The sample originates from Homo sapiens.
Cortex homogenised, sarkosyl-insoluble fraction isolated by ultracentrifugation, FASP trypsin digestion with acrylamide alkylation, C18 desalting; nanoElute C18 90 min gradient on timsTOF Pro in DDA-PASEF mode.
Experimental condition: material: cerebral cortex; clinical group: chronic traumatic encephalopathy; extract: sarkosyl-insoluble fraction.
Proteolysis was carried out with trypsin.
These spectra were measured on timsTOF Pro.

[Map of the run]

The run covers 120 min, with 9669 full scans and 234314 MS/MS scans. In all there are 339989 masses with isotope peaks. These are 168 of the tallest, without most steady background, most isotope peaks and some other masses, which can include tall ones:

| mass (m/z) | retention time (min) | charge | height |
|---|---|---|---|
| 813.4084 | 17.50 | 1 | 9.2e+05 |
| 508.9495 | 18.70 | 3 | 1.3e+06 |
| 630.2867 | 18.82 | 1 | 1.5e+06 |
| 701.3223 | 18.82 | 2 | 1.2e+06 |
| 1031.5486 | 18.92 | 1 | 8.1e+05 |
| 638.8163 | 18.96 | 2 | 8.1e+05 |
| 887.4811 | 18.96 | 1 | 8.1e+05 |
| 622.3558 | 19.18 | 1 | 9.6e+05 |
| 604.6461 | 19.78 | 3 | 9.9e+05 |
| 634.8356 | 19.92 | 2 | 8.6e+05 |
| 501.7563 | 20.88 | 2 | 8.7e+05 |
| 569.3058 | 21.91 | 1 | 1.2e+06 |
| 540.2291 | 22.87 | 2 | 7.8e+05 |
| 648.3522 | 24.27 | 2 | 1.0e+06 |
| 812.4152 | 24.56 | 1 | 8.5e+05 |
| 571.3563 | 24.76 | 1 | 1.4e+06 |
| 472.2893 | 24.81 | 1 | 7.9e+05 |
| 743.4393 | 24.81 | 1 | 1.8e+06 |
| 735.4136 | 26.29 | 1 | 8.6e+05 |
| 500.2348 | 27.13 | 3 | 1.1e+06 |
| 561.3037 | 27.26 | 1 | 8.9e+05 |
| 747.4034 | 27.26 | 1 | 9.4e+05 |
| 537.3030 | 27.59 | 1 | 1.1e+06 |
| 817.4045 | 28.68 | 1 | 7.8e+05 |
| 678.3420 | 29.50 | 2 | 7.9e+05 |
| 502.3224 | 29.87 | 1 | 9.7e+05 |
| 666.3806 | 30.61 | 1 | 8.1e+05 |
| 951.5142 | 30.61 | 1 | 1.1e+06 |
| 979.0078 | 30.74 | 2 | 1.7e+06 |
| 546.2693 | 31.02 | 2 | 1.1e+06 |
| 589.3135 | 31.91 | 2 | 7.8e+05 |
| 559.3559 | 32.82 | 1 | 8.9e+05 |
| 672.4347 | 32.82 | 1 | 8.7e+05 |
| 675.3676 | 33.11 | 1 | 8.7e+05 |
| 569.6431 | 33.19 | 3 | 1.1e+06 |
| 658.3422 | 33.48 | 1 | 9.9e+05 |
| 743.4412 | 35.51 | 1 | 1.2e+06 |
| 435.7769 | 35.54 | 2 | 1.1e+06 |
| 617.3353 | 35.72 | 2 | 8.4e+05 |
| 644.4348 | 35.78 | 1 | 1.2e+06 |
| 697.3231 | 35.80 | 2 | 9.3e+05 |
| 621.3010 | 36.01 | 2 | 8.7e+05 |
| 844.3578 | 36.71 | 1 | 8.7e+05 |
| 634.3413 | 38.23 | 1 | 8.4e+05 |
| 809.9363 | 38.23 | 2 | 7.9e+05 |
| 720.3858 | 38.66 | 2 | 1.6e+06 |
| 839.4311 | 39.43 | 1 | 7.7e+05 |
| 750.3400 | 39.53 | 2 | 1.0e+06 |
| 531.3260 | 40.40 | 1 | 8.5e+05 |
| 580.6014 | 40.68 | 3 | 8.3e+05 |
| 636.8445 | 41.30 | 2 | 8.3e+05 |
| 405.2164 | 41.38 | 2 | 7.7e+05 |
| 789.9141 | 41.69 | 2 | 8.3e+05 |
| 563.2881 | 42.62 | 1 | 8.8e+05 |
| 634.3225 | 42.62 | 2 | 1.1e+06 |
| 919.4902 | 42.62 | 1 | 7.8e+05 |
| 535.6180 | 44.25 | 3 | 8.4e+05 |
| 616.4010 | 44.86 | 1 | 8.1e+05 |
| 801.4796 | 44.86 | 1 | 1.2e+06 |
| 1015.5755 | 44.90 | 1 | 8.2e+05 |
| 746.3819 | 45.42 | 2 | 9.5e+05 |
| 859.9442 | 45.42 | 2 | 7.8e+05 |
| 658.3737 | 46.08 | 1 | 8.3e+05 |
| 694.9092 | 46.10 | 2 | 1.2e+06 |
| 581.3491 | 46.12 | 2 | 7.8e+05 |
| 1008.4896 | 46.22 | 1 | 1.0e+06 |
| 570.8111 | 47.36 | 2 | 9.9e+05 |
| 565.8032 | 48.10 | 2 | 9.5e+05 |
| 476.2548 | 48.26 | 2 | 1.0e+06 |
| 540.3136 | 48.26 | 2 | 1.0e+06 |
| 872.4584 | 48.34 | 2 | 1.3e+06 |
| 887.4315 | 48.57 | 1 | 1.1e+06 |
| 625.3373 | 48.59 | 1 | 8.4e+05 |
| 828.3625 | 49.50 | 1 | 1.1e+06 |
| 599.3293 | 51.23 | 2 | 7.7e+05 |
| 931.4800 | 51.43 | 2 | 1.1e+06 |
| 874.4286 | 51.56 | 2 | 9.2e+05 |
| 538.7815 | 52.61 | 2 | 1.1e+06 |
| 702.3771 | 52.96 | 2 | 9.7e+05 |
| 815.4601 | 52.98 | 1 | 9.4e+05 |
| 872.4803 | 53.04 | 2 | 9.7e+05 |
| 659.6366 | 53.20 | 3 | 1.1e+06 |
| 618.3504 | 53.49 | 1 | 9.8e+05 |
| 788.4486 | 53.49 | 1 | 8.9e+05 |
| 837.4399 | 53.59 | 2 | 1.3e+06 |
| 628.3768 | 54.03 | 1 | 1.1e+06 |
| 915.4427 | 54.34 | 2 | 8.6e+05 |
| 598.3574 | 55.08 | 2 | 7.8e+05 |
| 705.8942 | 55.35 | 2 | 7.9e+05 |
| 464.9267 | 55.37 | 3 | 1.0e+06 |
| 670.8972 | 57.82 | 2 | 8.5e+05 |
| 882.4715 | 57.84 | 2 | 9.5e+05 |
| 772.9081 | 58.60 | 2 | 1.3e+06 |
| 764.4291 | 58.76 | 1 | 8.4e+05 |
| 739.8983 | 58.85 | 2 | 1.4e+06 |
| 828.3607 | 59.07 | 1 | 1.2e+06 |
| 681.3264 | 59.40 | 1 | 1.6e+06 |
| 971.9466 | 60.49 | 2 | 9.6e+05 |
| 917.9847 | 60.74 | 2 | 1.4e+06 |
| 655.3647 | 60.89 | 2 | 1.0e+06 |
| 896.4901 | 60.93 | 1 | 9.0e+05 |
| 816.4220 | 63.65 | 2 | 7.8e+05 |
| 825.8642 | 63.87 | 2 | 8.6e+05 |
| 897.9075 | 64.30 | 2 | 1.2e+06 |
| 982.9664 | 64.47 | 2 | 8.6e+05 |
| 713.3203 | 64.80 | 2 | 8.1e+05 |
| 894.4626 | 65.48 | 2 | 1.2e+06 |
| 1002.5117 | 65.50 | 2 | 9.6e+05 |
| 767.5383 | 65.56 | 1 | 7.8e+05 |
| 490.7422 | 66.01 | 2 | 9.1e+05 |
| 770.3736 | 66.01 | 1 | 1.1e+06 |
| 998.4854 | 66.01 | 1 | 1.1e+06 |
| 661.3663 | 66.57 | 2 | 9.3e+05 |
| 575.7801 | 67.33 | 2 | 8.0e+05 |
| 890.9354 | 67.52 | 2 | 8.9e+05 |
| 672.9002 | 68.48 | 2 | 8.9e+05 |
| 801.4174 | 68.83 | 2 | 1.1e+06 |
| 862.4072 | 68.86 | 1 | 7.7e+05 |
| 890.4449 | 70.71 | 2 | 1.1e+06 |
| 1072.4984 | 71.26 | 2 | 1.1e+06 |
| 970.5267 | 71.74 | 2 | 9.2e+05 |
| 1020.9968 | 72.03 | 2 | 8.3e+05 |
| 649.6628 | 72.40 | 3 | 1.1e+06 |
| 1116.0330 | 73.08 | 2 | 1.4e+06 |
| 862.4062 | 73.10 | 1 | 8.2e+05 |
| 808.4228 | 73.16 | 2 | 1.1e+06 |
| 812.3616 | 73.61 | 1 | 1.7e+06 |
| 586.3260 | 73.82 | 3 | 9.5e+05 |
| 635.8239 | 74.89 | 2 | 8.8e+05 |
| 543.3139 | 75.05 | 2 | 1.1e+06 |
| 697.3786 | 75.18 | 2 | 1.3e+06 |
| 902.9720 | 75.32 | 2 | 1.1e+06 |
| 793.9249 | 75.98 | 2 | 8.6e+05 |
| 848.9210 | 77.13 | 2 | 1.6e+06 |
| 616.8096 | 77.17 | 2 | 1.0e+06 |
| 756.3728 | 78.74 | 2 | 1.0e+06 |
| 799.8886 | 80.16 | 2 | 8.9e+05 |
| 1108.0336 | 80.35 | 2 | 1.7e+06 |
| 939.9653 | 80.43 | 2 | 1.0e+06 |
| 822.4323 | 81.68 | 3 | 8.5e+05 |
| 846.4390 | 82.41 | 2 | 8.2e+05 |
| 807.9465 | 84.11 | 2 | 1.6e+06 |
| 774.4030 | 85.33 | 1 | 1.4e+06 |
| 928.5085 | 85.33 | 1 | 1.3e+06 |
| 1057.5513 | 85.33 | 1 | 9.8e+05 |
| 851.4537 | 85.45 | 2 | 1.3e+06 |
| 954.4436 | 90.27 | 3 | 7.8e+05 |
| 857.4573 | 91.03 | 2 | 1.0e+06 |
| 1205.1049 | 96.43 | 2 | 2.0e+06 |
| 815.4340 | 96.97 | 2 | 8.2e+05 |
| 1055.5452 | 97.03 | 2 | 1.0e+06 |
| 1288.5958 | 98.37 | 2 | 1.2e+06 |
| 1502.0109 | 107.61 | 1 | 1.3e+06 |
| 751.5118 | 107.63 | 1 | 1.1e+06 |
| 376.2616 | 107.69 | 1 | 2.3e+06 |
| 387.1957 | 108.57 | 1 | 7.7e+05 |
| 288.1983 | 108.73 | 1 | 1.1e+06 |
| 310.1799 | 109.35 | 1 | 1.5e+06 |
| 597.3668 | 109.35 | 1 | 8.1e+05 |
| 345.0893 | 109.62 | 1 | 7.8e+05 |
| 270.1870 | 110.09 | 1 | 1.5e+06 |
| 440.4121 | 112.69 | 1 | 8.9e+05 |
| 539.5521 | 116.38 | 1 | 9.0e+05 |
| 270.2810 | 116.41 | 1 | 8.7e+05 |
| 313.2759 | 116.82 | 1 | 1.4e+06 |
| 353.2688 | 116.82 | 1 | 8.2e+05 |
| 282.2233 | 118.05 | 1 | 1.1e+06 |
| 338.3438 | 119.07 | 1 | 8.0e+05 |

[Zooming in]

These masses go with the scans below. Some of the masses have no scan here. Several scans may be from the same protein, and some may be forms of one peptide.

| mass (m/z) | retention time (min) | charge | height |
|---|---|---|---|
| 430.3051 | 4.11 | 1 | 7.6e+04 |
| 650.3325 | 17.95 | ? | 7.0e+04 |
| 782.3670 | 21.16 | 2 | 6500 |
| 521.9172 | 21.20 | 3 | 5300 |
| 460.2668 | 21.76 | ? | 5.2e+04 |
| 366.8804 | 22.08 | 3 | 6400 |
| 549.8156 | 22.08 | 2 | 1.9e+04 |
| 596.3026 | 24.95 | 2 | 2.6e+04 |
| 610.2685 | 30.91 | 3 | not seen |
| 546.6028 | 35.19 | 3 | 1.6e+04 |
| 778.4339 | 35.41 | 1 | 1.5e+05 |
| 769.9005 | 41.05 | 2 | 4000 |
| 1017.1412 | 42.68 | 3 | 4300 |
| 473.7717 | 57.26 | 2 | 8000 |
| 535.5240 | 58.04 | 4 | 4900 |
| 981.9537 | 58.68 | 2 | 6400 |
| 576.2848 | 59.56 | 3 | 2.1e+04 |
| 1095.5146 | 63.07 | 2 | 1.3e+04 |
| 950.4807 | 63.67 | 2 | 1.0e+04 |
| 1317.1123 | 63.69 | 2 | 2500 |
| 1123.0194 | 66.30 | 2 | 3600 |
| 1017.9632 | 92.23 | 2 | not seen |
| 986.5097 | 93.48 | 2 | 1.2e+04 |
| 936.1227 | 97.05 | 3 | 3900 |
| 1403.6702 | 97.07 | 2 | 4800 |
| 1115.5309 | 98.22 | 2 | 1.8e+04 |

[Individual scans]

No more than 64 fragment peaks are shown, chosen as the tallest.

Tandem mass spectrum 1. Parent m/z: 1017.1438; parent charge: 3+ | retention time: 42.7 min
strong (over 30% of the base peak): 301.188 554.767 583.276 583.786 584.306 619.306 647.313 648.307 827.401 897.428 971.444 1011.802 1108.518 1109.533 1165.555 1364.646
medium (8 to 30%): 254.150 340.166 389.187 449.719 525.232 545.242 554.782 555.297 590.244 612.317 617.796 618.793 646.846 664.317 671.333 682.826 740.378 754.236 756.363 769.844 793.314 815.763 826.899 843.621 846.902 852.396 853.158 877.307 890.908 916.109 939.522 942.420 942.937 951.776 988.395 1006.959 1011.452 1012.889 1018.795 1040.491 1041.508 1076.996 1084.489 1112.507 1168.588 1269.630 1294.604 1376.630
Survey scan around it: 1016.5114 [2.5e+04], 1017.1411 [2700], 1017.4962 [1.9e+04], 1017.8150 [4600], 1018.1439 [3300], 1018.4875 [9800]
What it could be:
#1 GLGAGAGAGGSAGGVGATGGAGC[Propionamide]AGAGPGGPESPDAGPK (fairly high)
Source protein: Metabotropic glutamate receptor 5 (GRM5, P41594)
Peak annotations: [(554.767, "y12^2+"), (584.306, "y6"), (1165.555, "y13"), (647.313, "y15^2+"), (897.428, "y9"), (827.401, "b12"), (1364.646, "y16"), (301.188, "y3"), (1108.518, "y12"), (583.276, "y13^2+"), (671.333, "y7"), (618.793, "y14^2+"), (1011.452, "parent-NH3^3+"), (756.363, "b11"), (612.317, "b9"), (1040.491, "b15"), (1168.588, "b17"), (682.826, "y16^2+"), (555.297, "b8"), (1269.630, "b18"), (525.232, "int PGGPES"), (890.908, "y21^2+"), (769.844, "y17^2+")]

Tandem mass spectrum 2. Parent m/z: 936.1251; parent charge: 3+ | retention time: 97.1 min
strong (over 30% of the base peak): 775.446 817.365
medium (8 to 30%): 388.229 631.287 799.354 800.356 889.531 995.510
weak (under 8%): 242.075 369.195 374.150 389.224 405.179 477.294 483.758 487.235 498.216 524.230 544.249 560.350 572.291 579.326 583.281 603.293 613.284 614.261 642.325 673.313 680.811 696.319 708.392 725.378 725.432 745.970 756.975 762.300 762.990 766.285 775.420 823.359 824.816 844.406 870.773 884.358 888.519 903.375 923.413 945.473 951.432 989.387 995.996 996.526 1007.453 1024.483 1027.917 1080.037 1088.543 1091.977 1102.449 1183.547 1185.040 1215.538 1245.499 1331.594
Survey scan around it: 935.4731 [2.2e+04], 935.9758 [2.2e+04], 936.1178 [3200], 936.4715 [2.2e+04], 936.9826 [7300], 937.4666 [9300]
What it could be:
#1 AC[Propionamide]QLGSWPTDDLTGC[Propionamide]DLIPVQYLR (fairly high)
Source protein: Metabotropic glutamate receptor 5 (GRM5, P41594)
Peak annotations: [(775.446, "y6"), (817.365, "b7"), (631.287, "b6"), (995.510, "y17^2+"), (799.354, "b7-H2O"), (388.229, "y6^2+"), (579.326, "y4"), (487.235, "b4"), (374.150, "b3"), (603.293, "a6"), (888.519, "y7"), (1088.543, "y18^2+"), (1245.499, "b11"), (544.249, "b5"), (613.284, "b6-H2O"), (614.261, "b6-NH3"), (1080.037, "y18-NH3^2+")]

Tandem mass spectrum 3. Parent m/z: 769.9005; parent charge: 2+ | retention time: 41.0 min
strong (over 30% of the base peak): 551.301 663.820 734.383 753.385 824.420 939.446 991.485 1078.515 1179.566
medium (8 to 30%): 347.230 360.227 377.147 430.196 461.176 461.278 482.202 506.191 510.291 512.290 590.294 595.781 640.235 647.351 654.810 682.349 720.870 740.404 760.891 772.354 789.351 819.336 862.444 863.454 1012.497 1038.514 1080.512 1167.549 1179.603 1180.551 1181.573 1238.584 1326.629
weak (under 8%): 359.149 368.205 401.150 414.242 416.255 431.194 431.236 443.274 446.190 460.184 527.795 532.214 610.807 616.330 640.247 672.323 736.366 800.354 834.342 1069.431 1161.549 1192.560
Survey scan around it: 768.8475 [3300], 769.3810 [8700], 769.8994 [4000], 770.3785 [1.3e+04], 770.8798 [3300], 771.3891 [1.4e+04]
What it could be:
#1 VLFTSEQSHYSIK (high)
Source protein: Glutamate decarboxylase 1 (GAD1, Q99259)
Peak annotations: [(663.820, "y11^2+"), (1078.515, "y9"), (1179.566, "y10"), (734.383, "y6"), (991.485, "y8"), (760.891, "parent-H2O^2+"), (1326.629, "y11"), (647.351, "y5"), (347.230, "y3"), (461.278, "b4"), (510.291, "y4"), (654.810, "y11-H2O^2+"), (482.202, "int EQSH"), (863.454, "y7 iso1"), (360.227, "b3"), (862.444, "y7"), (1161.549, "y10-H2O"), (446.190, "int TSEQ"), (1192.560, "b10")]

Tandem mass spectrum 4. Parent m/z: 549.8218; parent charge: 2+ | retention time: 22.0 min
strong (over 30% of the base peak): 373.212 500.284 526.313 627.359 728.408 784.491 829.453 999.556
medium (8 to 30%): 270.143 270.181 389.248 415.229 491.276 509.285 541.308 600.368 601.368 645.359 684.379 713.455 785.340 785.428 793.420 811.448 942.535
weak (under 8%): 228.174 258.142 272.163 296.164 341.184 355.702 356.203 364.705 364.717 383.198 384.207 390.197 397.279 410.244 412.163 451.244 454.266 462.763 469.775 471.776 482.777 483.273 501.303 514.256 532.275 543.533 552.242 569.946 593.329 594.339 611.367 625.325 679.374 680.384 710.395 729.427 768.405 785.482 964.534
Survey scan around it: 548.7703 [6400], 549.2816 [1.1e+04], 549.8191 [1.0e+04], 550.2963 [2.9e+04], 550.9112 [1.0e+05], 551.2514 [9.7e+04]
What it could be:
#1 VGLTTTHTLR (high)
Source protein: EPM2A-interacting protein 1 (EPM2AIP1, Q7L775)
Peak annotations: [(829.453, "y7"), (728.408, "y6"), (373.212, "int GLTT"), (999.556, "y9"), (627.359, "y5"), (500.284, "y9^2+"), (526.313, "y4"), (942.535, "y8"), (415.229, "y7^2+"), (541.308, "parent-NH3^2+"), (389.248, "y3"), (509.285, "y4-NH3"), (811.448, "y7-H2O"), (270.181, "b3"), (793.420, "b8-H2O"), (491.276, "y9-H2O^2+"), (462.763, "b9^2+"), (471.776, "y8^2+"), (364.705, "y6^2+"), (710.395, "b7"), (272.163, "int GLT"), (454.266, "b5-H2O"), (355.702, "b7^2+")]

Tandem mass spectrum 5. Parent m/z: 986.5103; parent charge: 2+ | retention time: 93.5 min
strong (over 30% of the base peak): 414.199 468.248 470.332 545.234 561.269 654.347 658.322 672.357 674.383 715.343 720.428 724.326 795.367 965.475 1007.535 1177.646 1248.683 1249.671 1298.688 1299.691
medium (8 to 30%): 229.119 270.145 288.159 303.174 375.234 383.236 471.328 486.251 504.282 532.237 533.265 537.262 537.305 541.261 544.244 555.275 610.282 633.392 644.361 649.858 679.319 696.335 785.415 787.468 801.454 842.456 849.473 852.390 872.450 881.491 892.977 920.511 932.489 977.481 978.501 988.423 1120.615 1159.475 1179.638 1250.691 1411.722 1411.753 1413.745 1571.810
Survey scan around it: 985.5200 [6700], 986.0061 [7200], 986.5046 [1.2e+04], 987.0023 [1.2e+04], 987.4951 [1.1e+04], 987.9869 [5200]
What it could be:
#1 DLGQFYAGLSAESYPIIK (high)
Source protein: EPM2A-interacting protein 1 (EPM2AIP1, Q7L775)
Peak annotations: [(1007.535, "y9"), (470.332, "y4"), (1177.646, "y11"), (795.367, "b7"), (1248.683, "y12"), (414.199, "b4"), (561.269, "b5"), (965.475, "b9"), (724.326, "b6"), (720.428, "y6"), (696.335, "a6"), (849.473, "y7"), (872.450, "y16^2+"), (1120.615, "y10"), (504.282, "y9^2+"), (852.390, "b8"), (544.244, "b5-NH3"), (920.511, "y8"), (633.392, "y5"), (1411.753, "y13"), (229.119, "b2")]

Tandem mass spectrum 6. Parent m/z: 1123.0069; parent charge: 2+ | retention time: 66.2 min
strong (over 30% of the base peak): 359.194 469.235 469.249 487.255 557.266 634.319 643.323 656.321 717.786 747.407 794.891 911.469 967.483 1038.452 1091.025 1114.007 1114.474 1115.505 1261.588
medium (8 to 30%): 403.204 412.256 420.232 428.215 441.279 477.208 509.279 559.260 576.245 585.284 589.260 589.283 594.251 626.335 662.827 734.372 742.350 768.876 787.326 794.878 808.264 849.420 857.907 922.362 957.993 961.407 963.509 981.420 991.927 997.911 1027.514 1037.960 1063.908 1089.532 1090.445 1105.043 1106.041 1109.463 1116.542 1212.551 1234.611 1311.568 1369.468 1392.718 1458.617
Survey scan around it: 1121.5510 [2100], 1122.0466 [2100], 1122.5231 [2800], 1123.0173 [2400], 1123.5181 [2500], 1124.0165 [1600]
What it could be:
#1 GILQGC[Propionamide]N[Deamidated]QM[Oxidation]C[Propionamide]AGYLFQPDK (medium)
#2 GILQGC[Propionamide]NQ[Deamidated]M[Oxidation]C[Propionamide]AGYLFQPDK (very low)
Same sequence; the site is what is uncertain.
Source protein: Glutamate decarboxylase 1 (GAD1, Q99259)
Peak annotations (best match): [(359.194, "y3"), (469.235, "y4-H2O"), (1114.007, "parent-H2O^2+"), (747.407, "y6"), (487.255, "y4"), (634.319, "y5"), (643.323, "b6"), (967.483, "y8"), (1212.551, "y10"), (1037.960, "y17^2+"), (981.420, "y16^2+"), (412.256, "b4")]

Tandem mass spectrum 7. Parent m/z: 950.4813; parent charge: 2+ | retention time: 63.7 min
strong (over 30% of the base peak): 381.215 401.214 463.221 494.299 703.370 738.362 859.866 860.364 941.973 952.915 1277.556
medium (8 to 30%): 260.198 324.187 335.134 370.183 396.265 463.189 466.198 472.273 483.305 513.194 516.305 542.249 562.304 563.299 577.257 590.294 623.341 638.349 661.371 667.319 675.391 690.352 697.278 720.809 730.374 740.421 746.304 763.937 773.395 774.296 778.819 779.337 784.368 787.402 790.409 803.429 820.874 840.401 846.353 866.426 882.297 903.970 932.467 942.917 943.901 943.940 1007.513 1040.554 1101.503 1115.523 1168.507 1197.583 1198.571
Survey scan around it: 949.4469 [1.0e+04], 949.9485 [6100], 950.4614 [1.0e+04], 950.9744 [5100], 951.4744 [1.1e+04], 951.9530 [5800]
What it could be:
#1 [Gln->pyro-Glu]-QVLEHLSQQSESQYLK (fairly high)
Source protein: E3 ubiquitin-protein ligase HACE1 (HACE1, Q8IYU2)
Peak annotations: [(703.370, "b6"), (941.973, "parent-NH3^2+"), (1197.583, "y10"), (820.874, "b14^2+"), (590.294, "b5"), (260.198, "y2"), (790.409, "b7"), (638.349, "y5"), (773.395, "b7-NH3"), (324.187, "b3")]

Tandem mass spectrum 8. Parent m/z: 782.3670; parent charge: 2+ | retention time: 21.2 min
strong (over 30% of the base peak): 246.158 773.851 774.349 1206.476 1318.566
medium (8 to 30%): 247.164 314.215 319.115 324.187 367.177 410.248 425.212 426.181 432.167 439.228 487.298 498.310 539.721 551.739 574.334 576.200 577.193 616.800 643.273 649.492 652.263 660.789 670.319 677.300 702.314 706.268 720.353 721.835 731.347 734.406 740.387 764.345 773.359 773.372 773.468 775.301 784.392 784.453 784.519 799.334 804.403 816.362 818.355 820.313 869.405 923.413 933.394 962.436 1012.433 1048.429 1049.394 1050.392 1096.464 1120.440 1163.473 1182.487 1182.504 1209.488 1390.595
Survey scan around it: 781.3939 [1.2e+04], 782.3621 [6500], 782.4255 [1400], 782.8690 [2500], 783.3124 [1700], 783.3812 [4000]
What it could be:
#1 NLLSC[Propionamide]ENSDRDAR (fairly high)
Source protein: Glutamate decarboxylase 1 (GAD1, Q99259)
Peak annotations: [(1318.566, "b11"), (774.349, "parent-NH3^2+ iso1"), (773.851, "parent-NH3^2+"), (246.158, "y2"), (1206.476, "y10-NH3"), (410.248, "b4-H2O"), (702.314, "y6-NH3"), (816.362, "y7-NH3"), (773.359, "parent-H2O^2+"), (731.347, "b6"), (962.436, "y8"), (324.187, "b3-NH3")]

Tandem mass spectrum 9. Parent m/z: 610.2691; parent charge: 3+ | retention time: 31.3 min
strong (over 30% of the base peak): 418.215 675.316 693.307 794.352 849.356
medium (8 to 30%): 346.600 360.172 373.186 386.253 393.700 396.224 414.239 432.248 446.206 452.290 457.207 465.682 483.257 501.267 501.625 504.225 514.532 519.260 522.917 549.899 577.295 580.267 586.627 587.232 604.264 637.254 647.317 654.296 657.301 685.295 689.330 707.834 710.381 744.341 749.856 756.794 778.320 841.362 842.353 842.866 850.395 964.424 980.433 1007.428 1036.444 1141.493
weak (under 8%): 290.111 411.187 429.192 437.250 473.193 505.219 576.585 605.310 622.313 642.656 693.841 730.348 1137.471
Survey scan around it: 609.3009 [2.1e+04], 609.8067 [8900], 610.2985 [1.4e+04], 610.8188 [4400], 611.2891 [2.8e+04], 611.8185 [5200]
What it could be:
#1 KGEVSC[Propionamide]C[Propionamide]WTC[Propionamide]TPC[Propionamide]K (high)
Source protein: Metabotropic glutamate receptor 5 (GRM5, P41594)
Peak annotations: [(418.215, "y3"), (794.352, "y6"), (849.356, "b7"), (693.307, "y5"), (675.316, "b6"), (519.260, "y4"), (501.267, "b5"), (980.433, "y7"), (604.264, "parent-H2O^3+"), (414.239, "b4"), (647.317, "a6"), (396.224, "b4-H2O"), (483.257, "b5-H2O"), (657.301, "b6-H2O"), (1137.471, "y8-NH3")]

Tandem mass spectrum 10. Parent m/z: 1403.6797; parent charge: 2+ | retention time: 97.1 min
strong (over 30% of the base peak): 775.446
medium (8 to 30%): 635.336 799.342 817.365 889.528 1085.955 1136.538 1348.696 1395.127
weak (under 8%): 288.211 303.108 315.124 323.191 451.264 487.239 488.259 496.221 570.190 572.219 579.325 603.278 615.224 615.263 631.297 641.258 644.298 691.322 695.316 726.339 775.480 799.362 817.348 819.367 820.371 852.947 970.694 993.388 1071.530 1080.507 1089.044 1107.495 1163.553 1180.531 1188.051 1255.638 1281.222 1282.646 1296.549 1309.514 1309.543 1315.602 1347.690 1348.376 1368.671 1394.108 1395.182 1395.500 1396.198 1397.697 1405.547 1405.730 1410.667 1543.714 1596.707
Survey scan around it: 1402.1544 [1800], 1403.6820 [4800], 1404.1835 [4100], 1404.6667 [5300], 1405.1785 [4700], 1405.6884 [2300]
Same neutral mass as scan 2, at another charge and at about the same time. Recurring here: that scan's b4, b6, b7, y4 and y6.
What it could be:
#1 AC[Propionamide]QLGSWPTDDLTGC[Propionamide]DLIPVQYLR (fairly high)
Source protein: Metabotropic glutamate receptor 5 (GRM5, P41594)
Peak annotations: [(775.446, "y6"), (817.365, "b7"), (1348.696, "y11 iso1"), (451.264, "y3"), (799.362, "b7-H2O"), (487.239, "b4"), (1347.690, "y11"), (631.297, "b6"), (579.325, "y4"), (1395.182, "parent-NH3^2+")]

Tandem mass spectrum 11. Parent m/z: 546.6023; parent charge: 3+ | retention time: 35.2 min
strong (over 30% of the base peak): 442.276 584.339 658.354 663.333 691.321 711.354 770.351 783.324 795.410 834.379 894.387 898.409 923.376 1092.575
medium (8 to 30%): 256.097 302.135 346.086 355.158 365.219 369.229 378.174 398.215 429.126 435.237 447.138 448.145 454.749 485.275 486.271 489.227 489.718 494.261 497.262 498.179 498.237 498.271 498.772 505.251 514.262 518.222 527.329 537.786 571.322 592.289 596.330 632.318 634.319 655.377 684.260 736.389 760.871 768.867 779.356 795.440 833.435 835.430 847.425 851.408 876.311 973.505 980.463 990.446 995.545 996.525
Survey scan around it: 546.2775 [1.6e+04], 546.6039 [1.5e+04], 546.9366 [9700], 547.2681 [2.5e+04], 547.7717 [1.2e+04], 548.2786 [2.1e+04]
What it could be:
#1 TDDDVPSLHSEPVAR (high)
Source protein: Metabotropic glutamate receptor 5 (GRM5, P41594)
Peak annotations: [(658.354, "y6"), (795.410, "y7"), (442.276, "y4"), (1092.575, "y10"), (711.354, "y13^2+"), (398.215, "y7^2+"), (596.330, "y11^2+"), (498.772, "y9^2+ iso1"), (537.786, "y10-H2O^2+"), (454.749, "y8^2+"), (498.271, "y9^2+"), (571.322, "y5"), (429.126, "b4-H2O"), (447.138, "b4"), (995.545, "y9"), (768.867, "y14^2+"), (435.237, "int PSLH")]
Probable co-eluting peptide: KADIGVAM[Oxidation]GIAGSDVSK [z=3] - b5 485.275, b6 584.339, b7 655.377, y7 663.333, y9 833.435

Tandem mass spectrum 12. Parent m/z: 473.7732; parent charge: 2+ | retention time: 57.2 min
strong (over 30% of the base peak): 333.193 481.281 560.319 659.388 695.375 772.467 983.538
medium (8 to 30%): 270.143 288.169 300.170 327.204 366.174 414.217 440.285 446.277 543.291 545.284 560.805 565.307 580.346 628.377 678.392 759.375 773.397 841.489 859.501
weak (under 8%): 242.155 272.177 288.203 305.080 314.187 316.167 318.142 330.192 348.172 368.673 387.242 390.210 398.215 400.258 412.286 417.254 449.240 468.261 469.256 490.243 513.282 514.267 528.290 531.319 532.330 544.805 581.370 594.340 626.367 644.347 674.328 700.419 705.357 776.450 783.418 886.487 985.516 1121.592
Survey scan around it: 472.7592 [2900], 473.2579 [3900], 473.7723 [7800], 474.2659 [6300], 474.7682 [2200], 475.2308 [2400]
What it could be:
#1 SSLVNLWK (high)
Source protein: Metabotropic glutamate receptor 5 (GRM5, P41594)
Peak annotations: [(659.388, "y5"), (560.319, "y4"), (333.193, "y2"), (772.467, "y6"), (446.277, "y3"), (327.204, "int LVN"), (543.291, "y4-NH3"), (414.217, "int NLW"), (859.501, "y7"), (270.143, "b3-H2O"), (440.285, "int LVNL"), (841.489, "y7-H2O"), (513.282, "int VNLW"), (316.167, "y2-NH3"), (330.192, "y5^2+")]

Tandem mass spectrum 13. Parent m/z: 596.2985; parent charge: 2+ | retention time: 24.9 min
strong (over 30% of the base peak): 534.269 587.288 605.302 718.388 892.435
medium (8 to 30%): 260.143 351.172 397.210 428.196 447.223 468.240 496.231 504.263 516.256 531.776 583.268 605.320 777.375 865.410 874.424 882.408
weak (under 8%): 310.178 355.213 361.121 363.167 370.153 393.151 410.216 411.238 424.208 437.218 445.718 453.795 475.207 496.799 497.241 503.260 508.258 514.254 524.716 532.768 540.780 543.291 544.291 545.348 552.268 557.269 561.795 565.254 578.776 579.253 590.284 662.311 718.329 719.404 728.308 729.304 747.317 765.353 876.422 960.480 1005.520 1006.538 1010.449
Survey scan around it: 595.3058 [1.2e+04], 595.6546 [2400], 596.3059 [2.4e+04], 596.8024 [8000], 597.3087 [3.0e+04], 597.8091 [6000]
What it could be:
#1 EGIC[Propionamide]IAHSYK (high)
Source protein: Metabotropic glutamate receptor 5 (GRM5, P41594)
Peak annotations: [(892.435, "y7"), (605.302, "y5"), (534.269, "y4"), (718.388, "y6"), (587.288, "b5"), (397.210, "y3"), (531.776, "y9^2+"), (516.256, "y4-H2O"), (882.408, "b8"), (777.375, "b7-H2O"), (496.231, "int C[Propionamide]IAH"), (874.424, "y7-H2O"), (310.178, "y2"), (1005.520, "y8"), (503.260, "y8^2+")]

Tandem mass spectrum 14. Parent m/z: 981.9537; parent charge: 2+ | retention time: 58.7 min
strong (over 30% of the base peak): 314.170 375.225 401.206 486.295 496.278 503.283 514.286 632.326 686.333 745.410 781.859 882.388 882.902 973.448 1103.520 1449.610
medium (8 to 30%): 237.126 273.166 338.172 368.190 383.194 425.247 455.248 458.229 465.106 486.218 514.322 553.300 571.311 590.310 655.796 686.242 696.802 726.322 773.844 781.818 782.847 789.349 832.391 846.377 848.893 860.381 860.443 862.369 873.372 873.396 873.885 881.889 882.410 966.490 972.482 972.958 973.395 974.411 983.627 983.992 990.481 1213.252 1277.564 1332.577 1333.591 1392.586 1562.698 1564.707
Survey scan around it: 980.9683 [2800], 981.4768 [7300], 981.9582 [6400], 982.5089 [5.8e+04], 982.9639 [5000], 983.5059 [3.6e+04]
What it could be:
#1 SLAELGDC[Propionamide]NEDLEQVEK (high)
Source protein: Spondin-1 (SPON1, Q9HCB6)
Peak annotations: [(401.206, "b4"), (514.286, "b5"), (632.326, "y5"), (1449.610, "y12"), (496.278, "b5-H2O"), (486.295, "a5"), (503.283, "y4"), (973.448, "parent-NH3^2+"), (686.333, "b7"), (745.410, "y6"), (1103.520, "y9"), (314.170, "int LAE"), (781.859, "y13^2+"), (375.225, "y3"), (571.311, "b6"), (846.377, "y14^2+"), (1277.564, "y10"), (860.443, "y7"), (1392.586, "y11"), (881.889, "y15^2+"), (972.958, "parent-H2O^2+"), (1562.698, "y13"), (832.391, "a8"), (696.802, "y11^2+"), (974.411, "b9"), (860.381, "b8"), (383.194, "b4-H2O"), (553.300, "b6-H2O"), (486.218, "int DLEQ"), (873.372, "y15-NH3^2+")]

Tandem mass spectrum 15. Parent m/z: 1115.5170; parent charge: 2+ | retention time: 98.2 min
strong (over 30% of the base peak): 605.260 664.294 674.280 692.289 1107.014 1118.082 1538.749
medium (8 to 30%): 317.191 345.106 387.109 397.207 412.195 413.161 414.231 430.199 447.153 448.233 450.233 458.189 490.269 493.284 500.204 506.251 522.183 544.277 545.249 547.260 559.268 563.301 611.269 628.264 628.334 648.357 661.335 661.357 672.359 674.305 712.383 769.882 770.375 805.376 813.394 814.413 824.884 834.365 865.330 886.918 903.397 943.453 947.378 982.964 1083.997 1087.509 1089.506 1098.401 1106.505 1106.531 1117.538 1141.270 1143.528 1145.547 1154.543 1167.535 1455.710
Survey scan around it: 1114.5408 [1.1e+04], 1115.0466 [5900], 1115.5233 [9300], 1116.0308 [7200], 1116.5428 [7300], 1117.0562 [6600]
What it could be:
#1 DGDGIFSPGGAISNMYSIMAAR (fairly high)
Source protein: Glutamate decarboxylase 1 (GAD1, Q99259)
Peak annotations: [(692.289, "b7"), (1538.749, "y15"), (664.294, "a7"), (1107.014, "parent-NH3^2+"), (674.280, "b7-H2O"), (605.260, "b6"), (1106.505, "parent-H2O^2+"), (886.918, "y17^2+"), (1087.509, "b12"), (345.106, "b4"), (813.394, "y16^2+"), (769.882, "y15^2+"), (458.189, "b5"), (317.191, "y3"), (1143.528, "y10"), (648.357, "y6"), (448.233, "y4"), (943.453, "y18^2+"), (903.397, "b10")]

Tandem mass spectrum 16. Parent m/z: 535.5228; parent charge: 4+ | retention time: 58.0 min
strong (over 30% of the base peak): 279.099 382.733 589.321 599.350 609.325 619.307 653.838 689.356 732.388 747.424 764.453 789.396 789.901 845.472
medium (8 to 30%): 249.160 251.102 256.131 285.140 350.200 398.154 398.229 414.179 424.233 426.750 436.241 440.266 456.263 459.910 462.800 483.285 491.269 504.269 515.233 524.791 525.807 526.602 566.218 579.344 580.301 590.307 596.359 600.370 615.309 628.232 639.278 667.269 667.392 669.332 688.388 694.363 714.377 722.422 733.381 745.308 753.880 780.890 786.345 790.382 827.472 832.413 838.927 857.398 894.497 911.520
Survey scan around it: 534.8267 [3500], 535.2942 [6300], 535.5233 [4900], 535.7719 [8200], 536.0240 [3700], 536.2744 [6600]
What it could be:
#1 ALYDVAEAEEHFPAPARPR (high)
Source protein: Metabotropic glutamate receptor 5 (GRM5, P41594)
Peak annotations: [(764.453, "y7"), (789.901, "y14^2+ iso1"), (747.424, "y7-NH3"), (789.396, "y14^2+"), (279.099, "int YD"), (689.356, "y12^2+"), (653.838, "y11^2+"), (589.321, "y10^2+"), (382.733, "y7^2+"), (753.880, "y13^2+"), (524.791, "y9^2+"), (894.497, "y8-NH3"), (667.392, "y6"), (456.263, "y8^2+"), (350.200, "y9^3+"), (526.602, "y14^3+"), (414.179, "int EHF"), (596.359, "y5"), (780.890, "y14-NH3^2+"), (615.309, "b6-H2O"), (911.520, "y8"), (251.102, "int YD-CO"), (838.927, "y15^2+"), (459.910, "y12^3+"), (579.344, "y5-NH3"), (580.301, "y10-H2O^2+")]

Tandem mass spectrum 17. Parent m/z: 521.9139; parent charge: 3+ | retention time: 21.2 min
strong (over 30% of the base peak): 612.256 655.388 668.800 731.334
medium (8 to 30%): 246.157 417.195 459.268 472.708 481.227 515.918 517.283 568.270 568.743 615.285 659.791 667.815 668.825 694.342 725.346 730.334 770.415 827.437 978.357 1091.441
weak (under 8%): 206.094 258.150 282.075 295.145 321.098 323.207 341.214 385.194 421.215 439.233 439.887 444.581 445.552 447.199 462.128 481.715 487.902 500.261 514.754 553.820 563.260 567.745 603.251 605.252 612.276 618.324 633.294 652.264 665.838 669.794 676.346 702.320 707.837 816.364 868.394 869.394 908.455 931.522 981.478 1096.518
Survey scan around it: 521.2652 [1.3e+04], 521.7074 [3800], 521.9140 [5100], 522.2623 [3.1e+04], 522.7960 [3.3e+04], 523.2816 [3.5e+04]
What it could be:
#1 NLLSC[Propionamide]ENSDRDAR (high)
Source protein: Glutamate decarboxylase 1 (GAD1, Q99259)
Peak annotations: [(668.800, "y11^2+"), (612.256, "y10^2+"), (731.334, "b6"), (568.743, "y9^2+"), (246.157, "y2"), (659.791, "b11^2+"), (517.283, "y4"), (615.285, "y5-NH3"), (472.708, "y8-H2O^2+"), (417.195, "y7^2+"), (725.346, "y12^2+"), (481.715, "y8^2+"), (323.207, "b3-H2O"), (603.251, "y10-H2O^2+"), (702.320, "y6-NH3"), (341.214, "b3"), (500.261, "y4-NH3"), (816.364, "y7-NH3")]

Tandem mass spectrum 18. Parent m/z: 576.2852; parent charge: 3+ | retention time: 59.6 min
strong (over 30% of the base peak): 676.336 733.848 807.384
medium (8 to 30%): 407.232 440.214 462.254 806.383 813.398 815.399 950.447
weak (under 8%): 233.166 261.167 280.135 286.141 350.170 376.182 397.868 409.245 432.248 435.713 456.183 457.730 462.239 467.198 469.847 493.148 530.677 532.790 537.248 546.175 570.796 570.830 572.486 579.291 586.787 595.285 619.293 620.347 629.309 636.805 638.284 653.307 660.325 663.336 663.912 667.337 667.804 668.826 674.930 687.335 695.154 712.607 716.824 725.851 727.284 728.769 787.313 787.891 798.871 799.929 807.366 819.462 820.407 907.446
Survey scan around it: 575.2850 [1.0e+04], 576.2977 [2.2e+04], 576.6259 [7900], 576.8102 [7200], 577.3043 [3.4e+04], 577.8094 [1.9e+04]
What it could be:
#1 IFDPDRYQMVIC[Propionamide]R (fairly high)
Source protein: EPM2A-interacting protein 1 (EPM2AIP1, Q7L775)
Peak annotations: [(676.336, "y10^2+"), (733.848, "y11^2+"), (807.384, "y12^2+"), (462.254, "y3"), (376.182, "b3"), (233.166, "a2"), (619.293, "y9-NH3^2+"), (798.871, "y12-NH3^2+"), (907.446, "b7"), (667.337, "y10-H2O^2+"), (820.407, "y6")]

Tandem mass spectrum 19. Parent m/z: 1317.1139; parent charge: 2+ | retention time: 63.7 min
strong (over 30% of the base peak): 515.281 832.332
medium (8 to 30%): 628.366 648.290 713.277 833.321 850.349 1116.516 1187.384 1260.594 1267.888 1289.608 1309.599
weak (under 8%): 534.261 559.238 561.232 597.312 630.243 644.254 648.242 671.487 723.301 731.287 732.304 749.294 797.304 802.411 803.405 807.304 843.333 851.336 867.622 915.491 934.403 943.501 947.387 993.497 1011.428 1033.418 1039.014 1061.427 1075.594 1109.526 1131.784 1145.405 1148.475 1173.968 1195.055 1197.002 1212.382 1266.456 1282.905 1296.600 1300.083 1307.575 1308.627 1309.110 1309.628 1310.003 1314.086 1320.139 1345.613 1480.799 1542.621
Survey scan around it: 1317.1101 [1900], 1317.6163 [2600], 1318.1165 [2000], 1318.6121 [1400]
What it could be:
#1 DSVDSGSTTPNSPVSESALC[Propionamide]IPSSPK (fairly high)
Source protein: Metabotropic glutamate receptor 5 (GRM5, P41594)
Peak annotations: [(515.281, "y5"), (832.332, "b9-H2O"), (628.366, "y6"), (850.349, "b9"), (648.242, "b7"), (993.497, "y19^2+"), (731.287, "b8-H2O"), (1148.475, "b12"), (947.387, "b10"), (749.294, "b8"), (915.491, "y8"), (1061.427, "b11"), (630.243, "b7-H2O"), (802.411, "y7"), (1308.627, "parent-NH3^2+")]

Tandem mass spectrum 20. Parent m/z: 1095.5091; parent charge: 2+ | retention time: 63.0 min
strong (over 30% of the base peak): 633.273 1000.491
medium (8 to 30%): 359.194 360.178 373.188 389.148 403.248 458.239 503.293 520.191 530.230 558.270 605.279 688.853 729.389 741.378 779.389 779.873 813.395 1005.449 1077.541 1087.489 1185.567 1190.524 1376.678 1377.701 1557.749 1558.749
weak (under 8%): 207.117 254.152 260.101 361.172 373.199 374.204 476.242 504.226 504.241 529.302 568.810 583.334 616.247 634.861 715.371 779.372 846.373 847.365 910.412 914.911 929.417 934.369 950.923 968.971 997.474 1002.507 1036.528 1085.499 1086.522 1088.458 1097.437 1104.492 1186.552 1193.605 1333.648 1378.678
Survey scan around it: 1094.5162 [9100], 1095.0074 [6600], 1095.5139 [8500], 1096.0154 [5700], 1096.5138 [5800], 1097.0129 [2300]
What it could be:
#1 MIQMEPQFGGAPC[Propionamide]PETVQR (fairly high)
Source protein: Spondin-1 (SPON1, Q9HCB6)
Peak annotations: [(633.273, "b5"), (1000.491, "y8"), (1190.524, "b11"), (558.270, "int PQFGGA"), (1558.749, "y14 iso1"), (1185.567, "y11"), (729.389, "y6"), (1557.749, "y14"), (373.188, "b3"), (503.293, "y4"), (389.148, "int QME"), (605.279, "a5"), (1005.449, "b8"), (616.247, "b5-NH3"), (1086.522, "parent-H2O^2+"), (779.372, "y14^2+"), (504.226, "b4")]

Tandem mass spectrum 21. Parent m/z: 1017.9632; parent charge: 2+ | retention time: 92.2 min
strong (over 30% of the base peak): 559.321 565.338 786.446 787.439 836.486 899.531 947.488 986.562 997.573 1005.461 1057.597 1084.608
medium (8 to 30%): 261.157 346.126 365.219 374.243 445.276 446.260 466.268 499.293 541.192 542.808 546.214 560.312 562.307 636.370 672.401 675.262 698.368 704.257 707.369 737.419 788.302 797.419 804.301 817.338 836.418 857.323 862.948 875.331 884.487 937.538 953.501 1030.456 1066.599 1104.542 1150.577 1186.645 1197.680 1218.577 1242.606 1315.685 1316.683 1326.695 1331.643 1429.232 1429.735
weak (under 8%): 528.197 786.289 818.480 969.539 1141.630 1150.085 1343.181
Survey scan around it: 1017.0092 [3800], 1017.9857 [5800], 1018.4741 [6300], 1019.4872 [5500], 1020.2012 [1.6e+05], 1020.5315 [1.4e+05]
What it could be:
#1 DYFDYINVGSWDNGELK (fairly high)
Source protein: Metabotropic glutamate receptor 5 (GRM5, P41594)
Peak annotations: [(1005.461, "y9"), (1218.577, "y11"), (704.257, "b5"), (817.338, "b6"), (1030.456, "b8"), (1104.542, "y10"), (446.260, "y4"), (560.312, "y5"), (1331.643, "y12"), (541.192, "b4")]

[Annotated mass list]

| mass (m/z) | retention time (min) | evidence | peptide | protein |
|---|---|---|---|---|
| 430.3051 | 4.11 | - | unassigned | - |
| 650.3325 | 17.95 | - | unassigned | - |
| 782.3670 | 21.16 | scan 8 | NLLSC[Propionamide]ENSDRDAR | GAD1 |
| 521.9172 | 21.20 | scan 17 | NLLSC[Propionamide]ENSDRDAR | GAD1 |
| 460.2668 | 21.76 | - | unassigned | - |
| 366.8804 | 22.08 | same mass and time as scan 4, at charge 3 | VGLTTTHTLR | EPM2AIP1 |
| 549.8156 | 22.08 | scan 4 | VGLTTTHTLR | EPM2AIP1 |
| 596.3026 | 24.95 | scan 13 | EGIC[Propionamide]IAHSYK | GRM5 |
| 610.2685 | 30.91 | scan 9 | KGEVSC[Propionamide]C[Propionamide]WTC[Propionamide]TPC[Propionamide]K | GRM5 |
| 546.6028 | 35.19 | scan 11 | TDDDVPSLHSEPVAR | GRM5 |
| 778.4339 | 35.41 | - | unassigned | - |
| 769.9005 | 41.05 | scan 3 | VLFTSEQSHYSIK | GAD1 |
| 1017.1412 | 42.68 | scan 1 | GLGAGAGAGGSAGGVGATGGAGC[Propionamide]AGAGPGGPESPDAGPK | GRM5 |
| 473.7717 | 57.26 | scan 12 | SSLVNLWK | GRM5 |
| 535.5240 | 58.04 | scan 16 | ALYDVAEAEEHFPAPARPR | GRM5 |
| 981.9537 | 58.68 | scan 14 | SLAELGDC[Propionamide]NEDLEQVEK | SPON1 |
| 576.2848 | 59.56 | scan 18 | IFDPDRYQMVIC[Propionamide]R | EPM2AIP1 |
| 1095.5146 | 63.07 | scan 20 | MIQMEPQFGGAPC[Propionamide]PETVQR | SPON1 |
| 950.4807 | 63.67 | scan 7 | [Gln->pyro-Glu]-QVLEHLSQQSESQYLK | HACE1 |
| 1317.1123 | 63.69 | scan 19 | DSVDSGSTTPNSPVSESALC[Propionamide]IPSSPK | GRM5 |
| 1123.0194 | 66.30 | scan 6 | GILQGC[Propionamide]N[Deamidated]QM[Oxidation]C[Propionamide]AGYLFQPDK (site uncertain) | GAD1 |
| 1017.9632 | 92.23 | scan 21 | DYFDYINVGSWDNGELK | GRM5 |
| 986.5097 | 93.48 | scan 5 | DLGQFYAGLSAESYPIIK | EPM2AIP1 |
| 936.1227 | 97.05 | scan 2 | AC[Propionamide]QLGSWPTDDLTGC[Propionamide]DLIPVQYLR | GRM5 |
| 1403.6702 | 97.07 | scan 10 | AC[Propionamide]QLGSWPTDDLTGC[Propionamide]DLIPVQYLR | GRM5 |
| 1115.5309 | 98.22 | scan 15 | DGDGIFSPGGAISNMYSIMAAR | GAD1 |

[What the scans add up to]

- Scans 1, 2, 9, 10, 11, 12, 13, 16, 19 and 21: 9 peptides of Metabotropic glutamate receptor 5 (GRM5, P41594). These scans cover residues 238-247, 477-493, 525-538, 551-574, 860-867, 960-1017, 1035-1049 and 1171-1196 of its 1212 residues.
- Scans 3, 6, 8, 15 and 17: 4 peptides of Glutamate decarboxylase 1 (GAD1, Q99259). These scans cover residues 75-87, 243-264, 283-295 and 422-440 of its 594 residues.
- Scans 4, 5 and 18: 3 peptides of EPM2A-interacting protein 1 (EPM2AIP1, Q7L775). These scans cover residues 242-251, 454-466 and 524-541 of its 607 residues.
- Scans 14 and 20: 2 peptides of Spondin-1 (SPON1, Q9HCB6). These scans cover residues 643-659 and 694-712 of its 807 residues.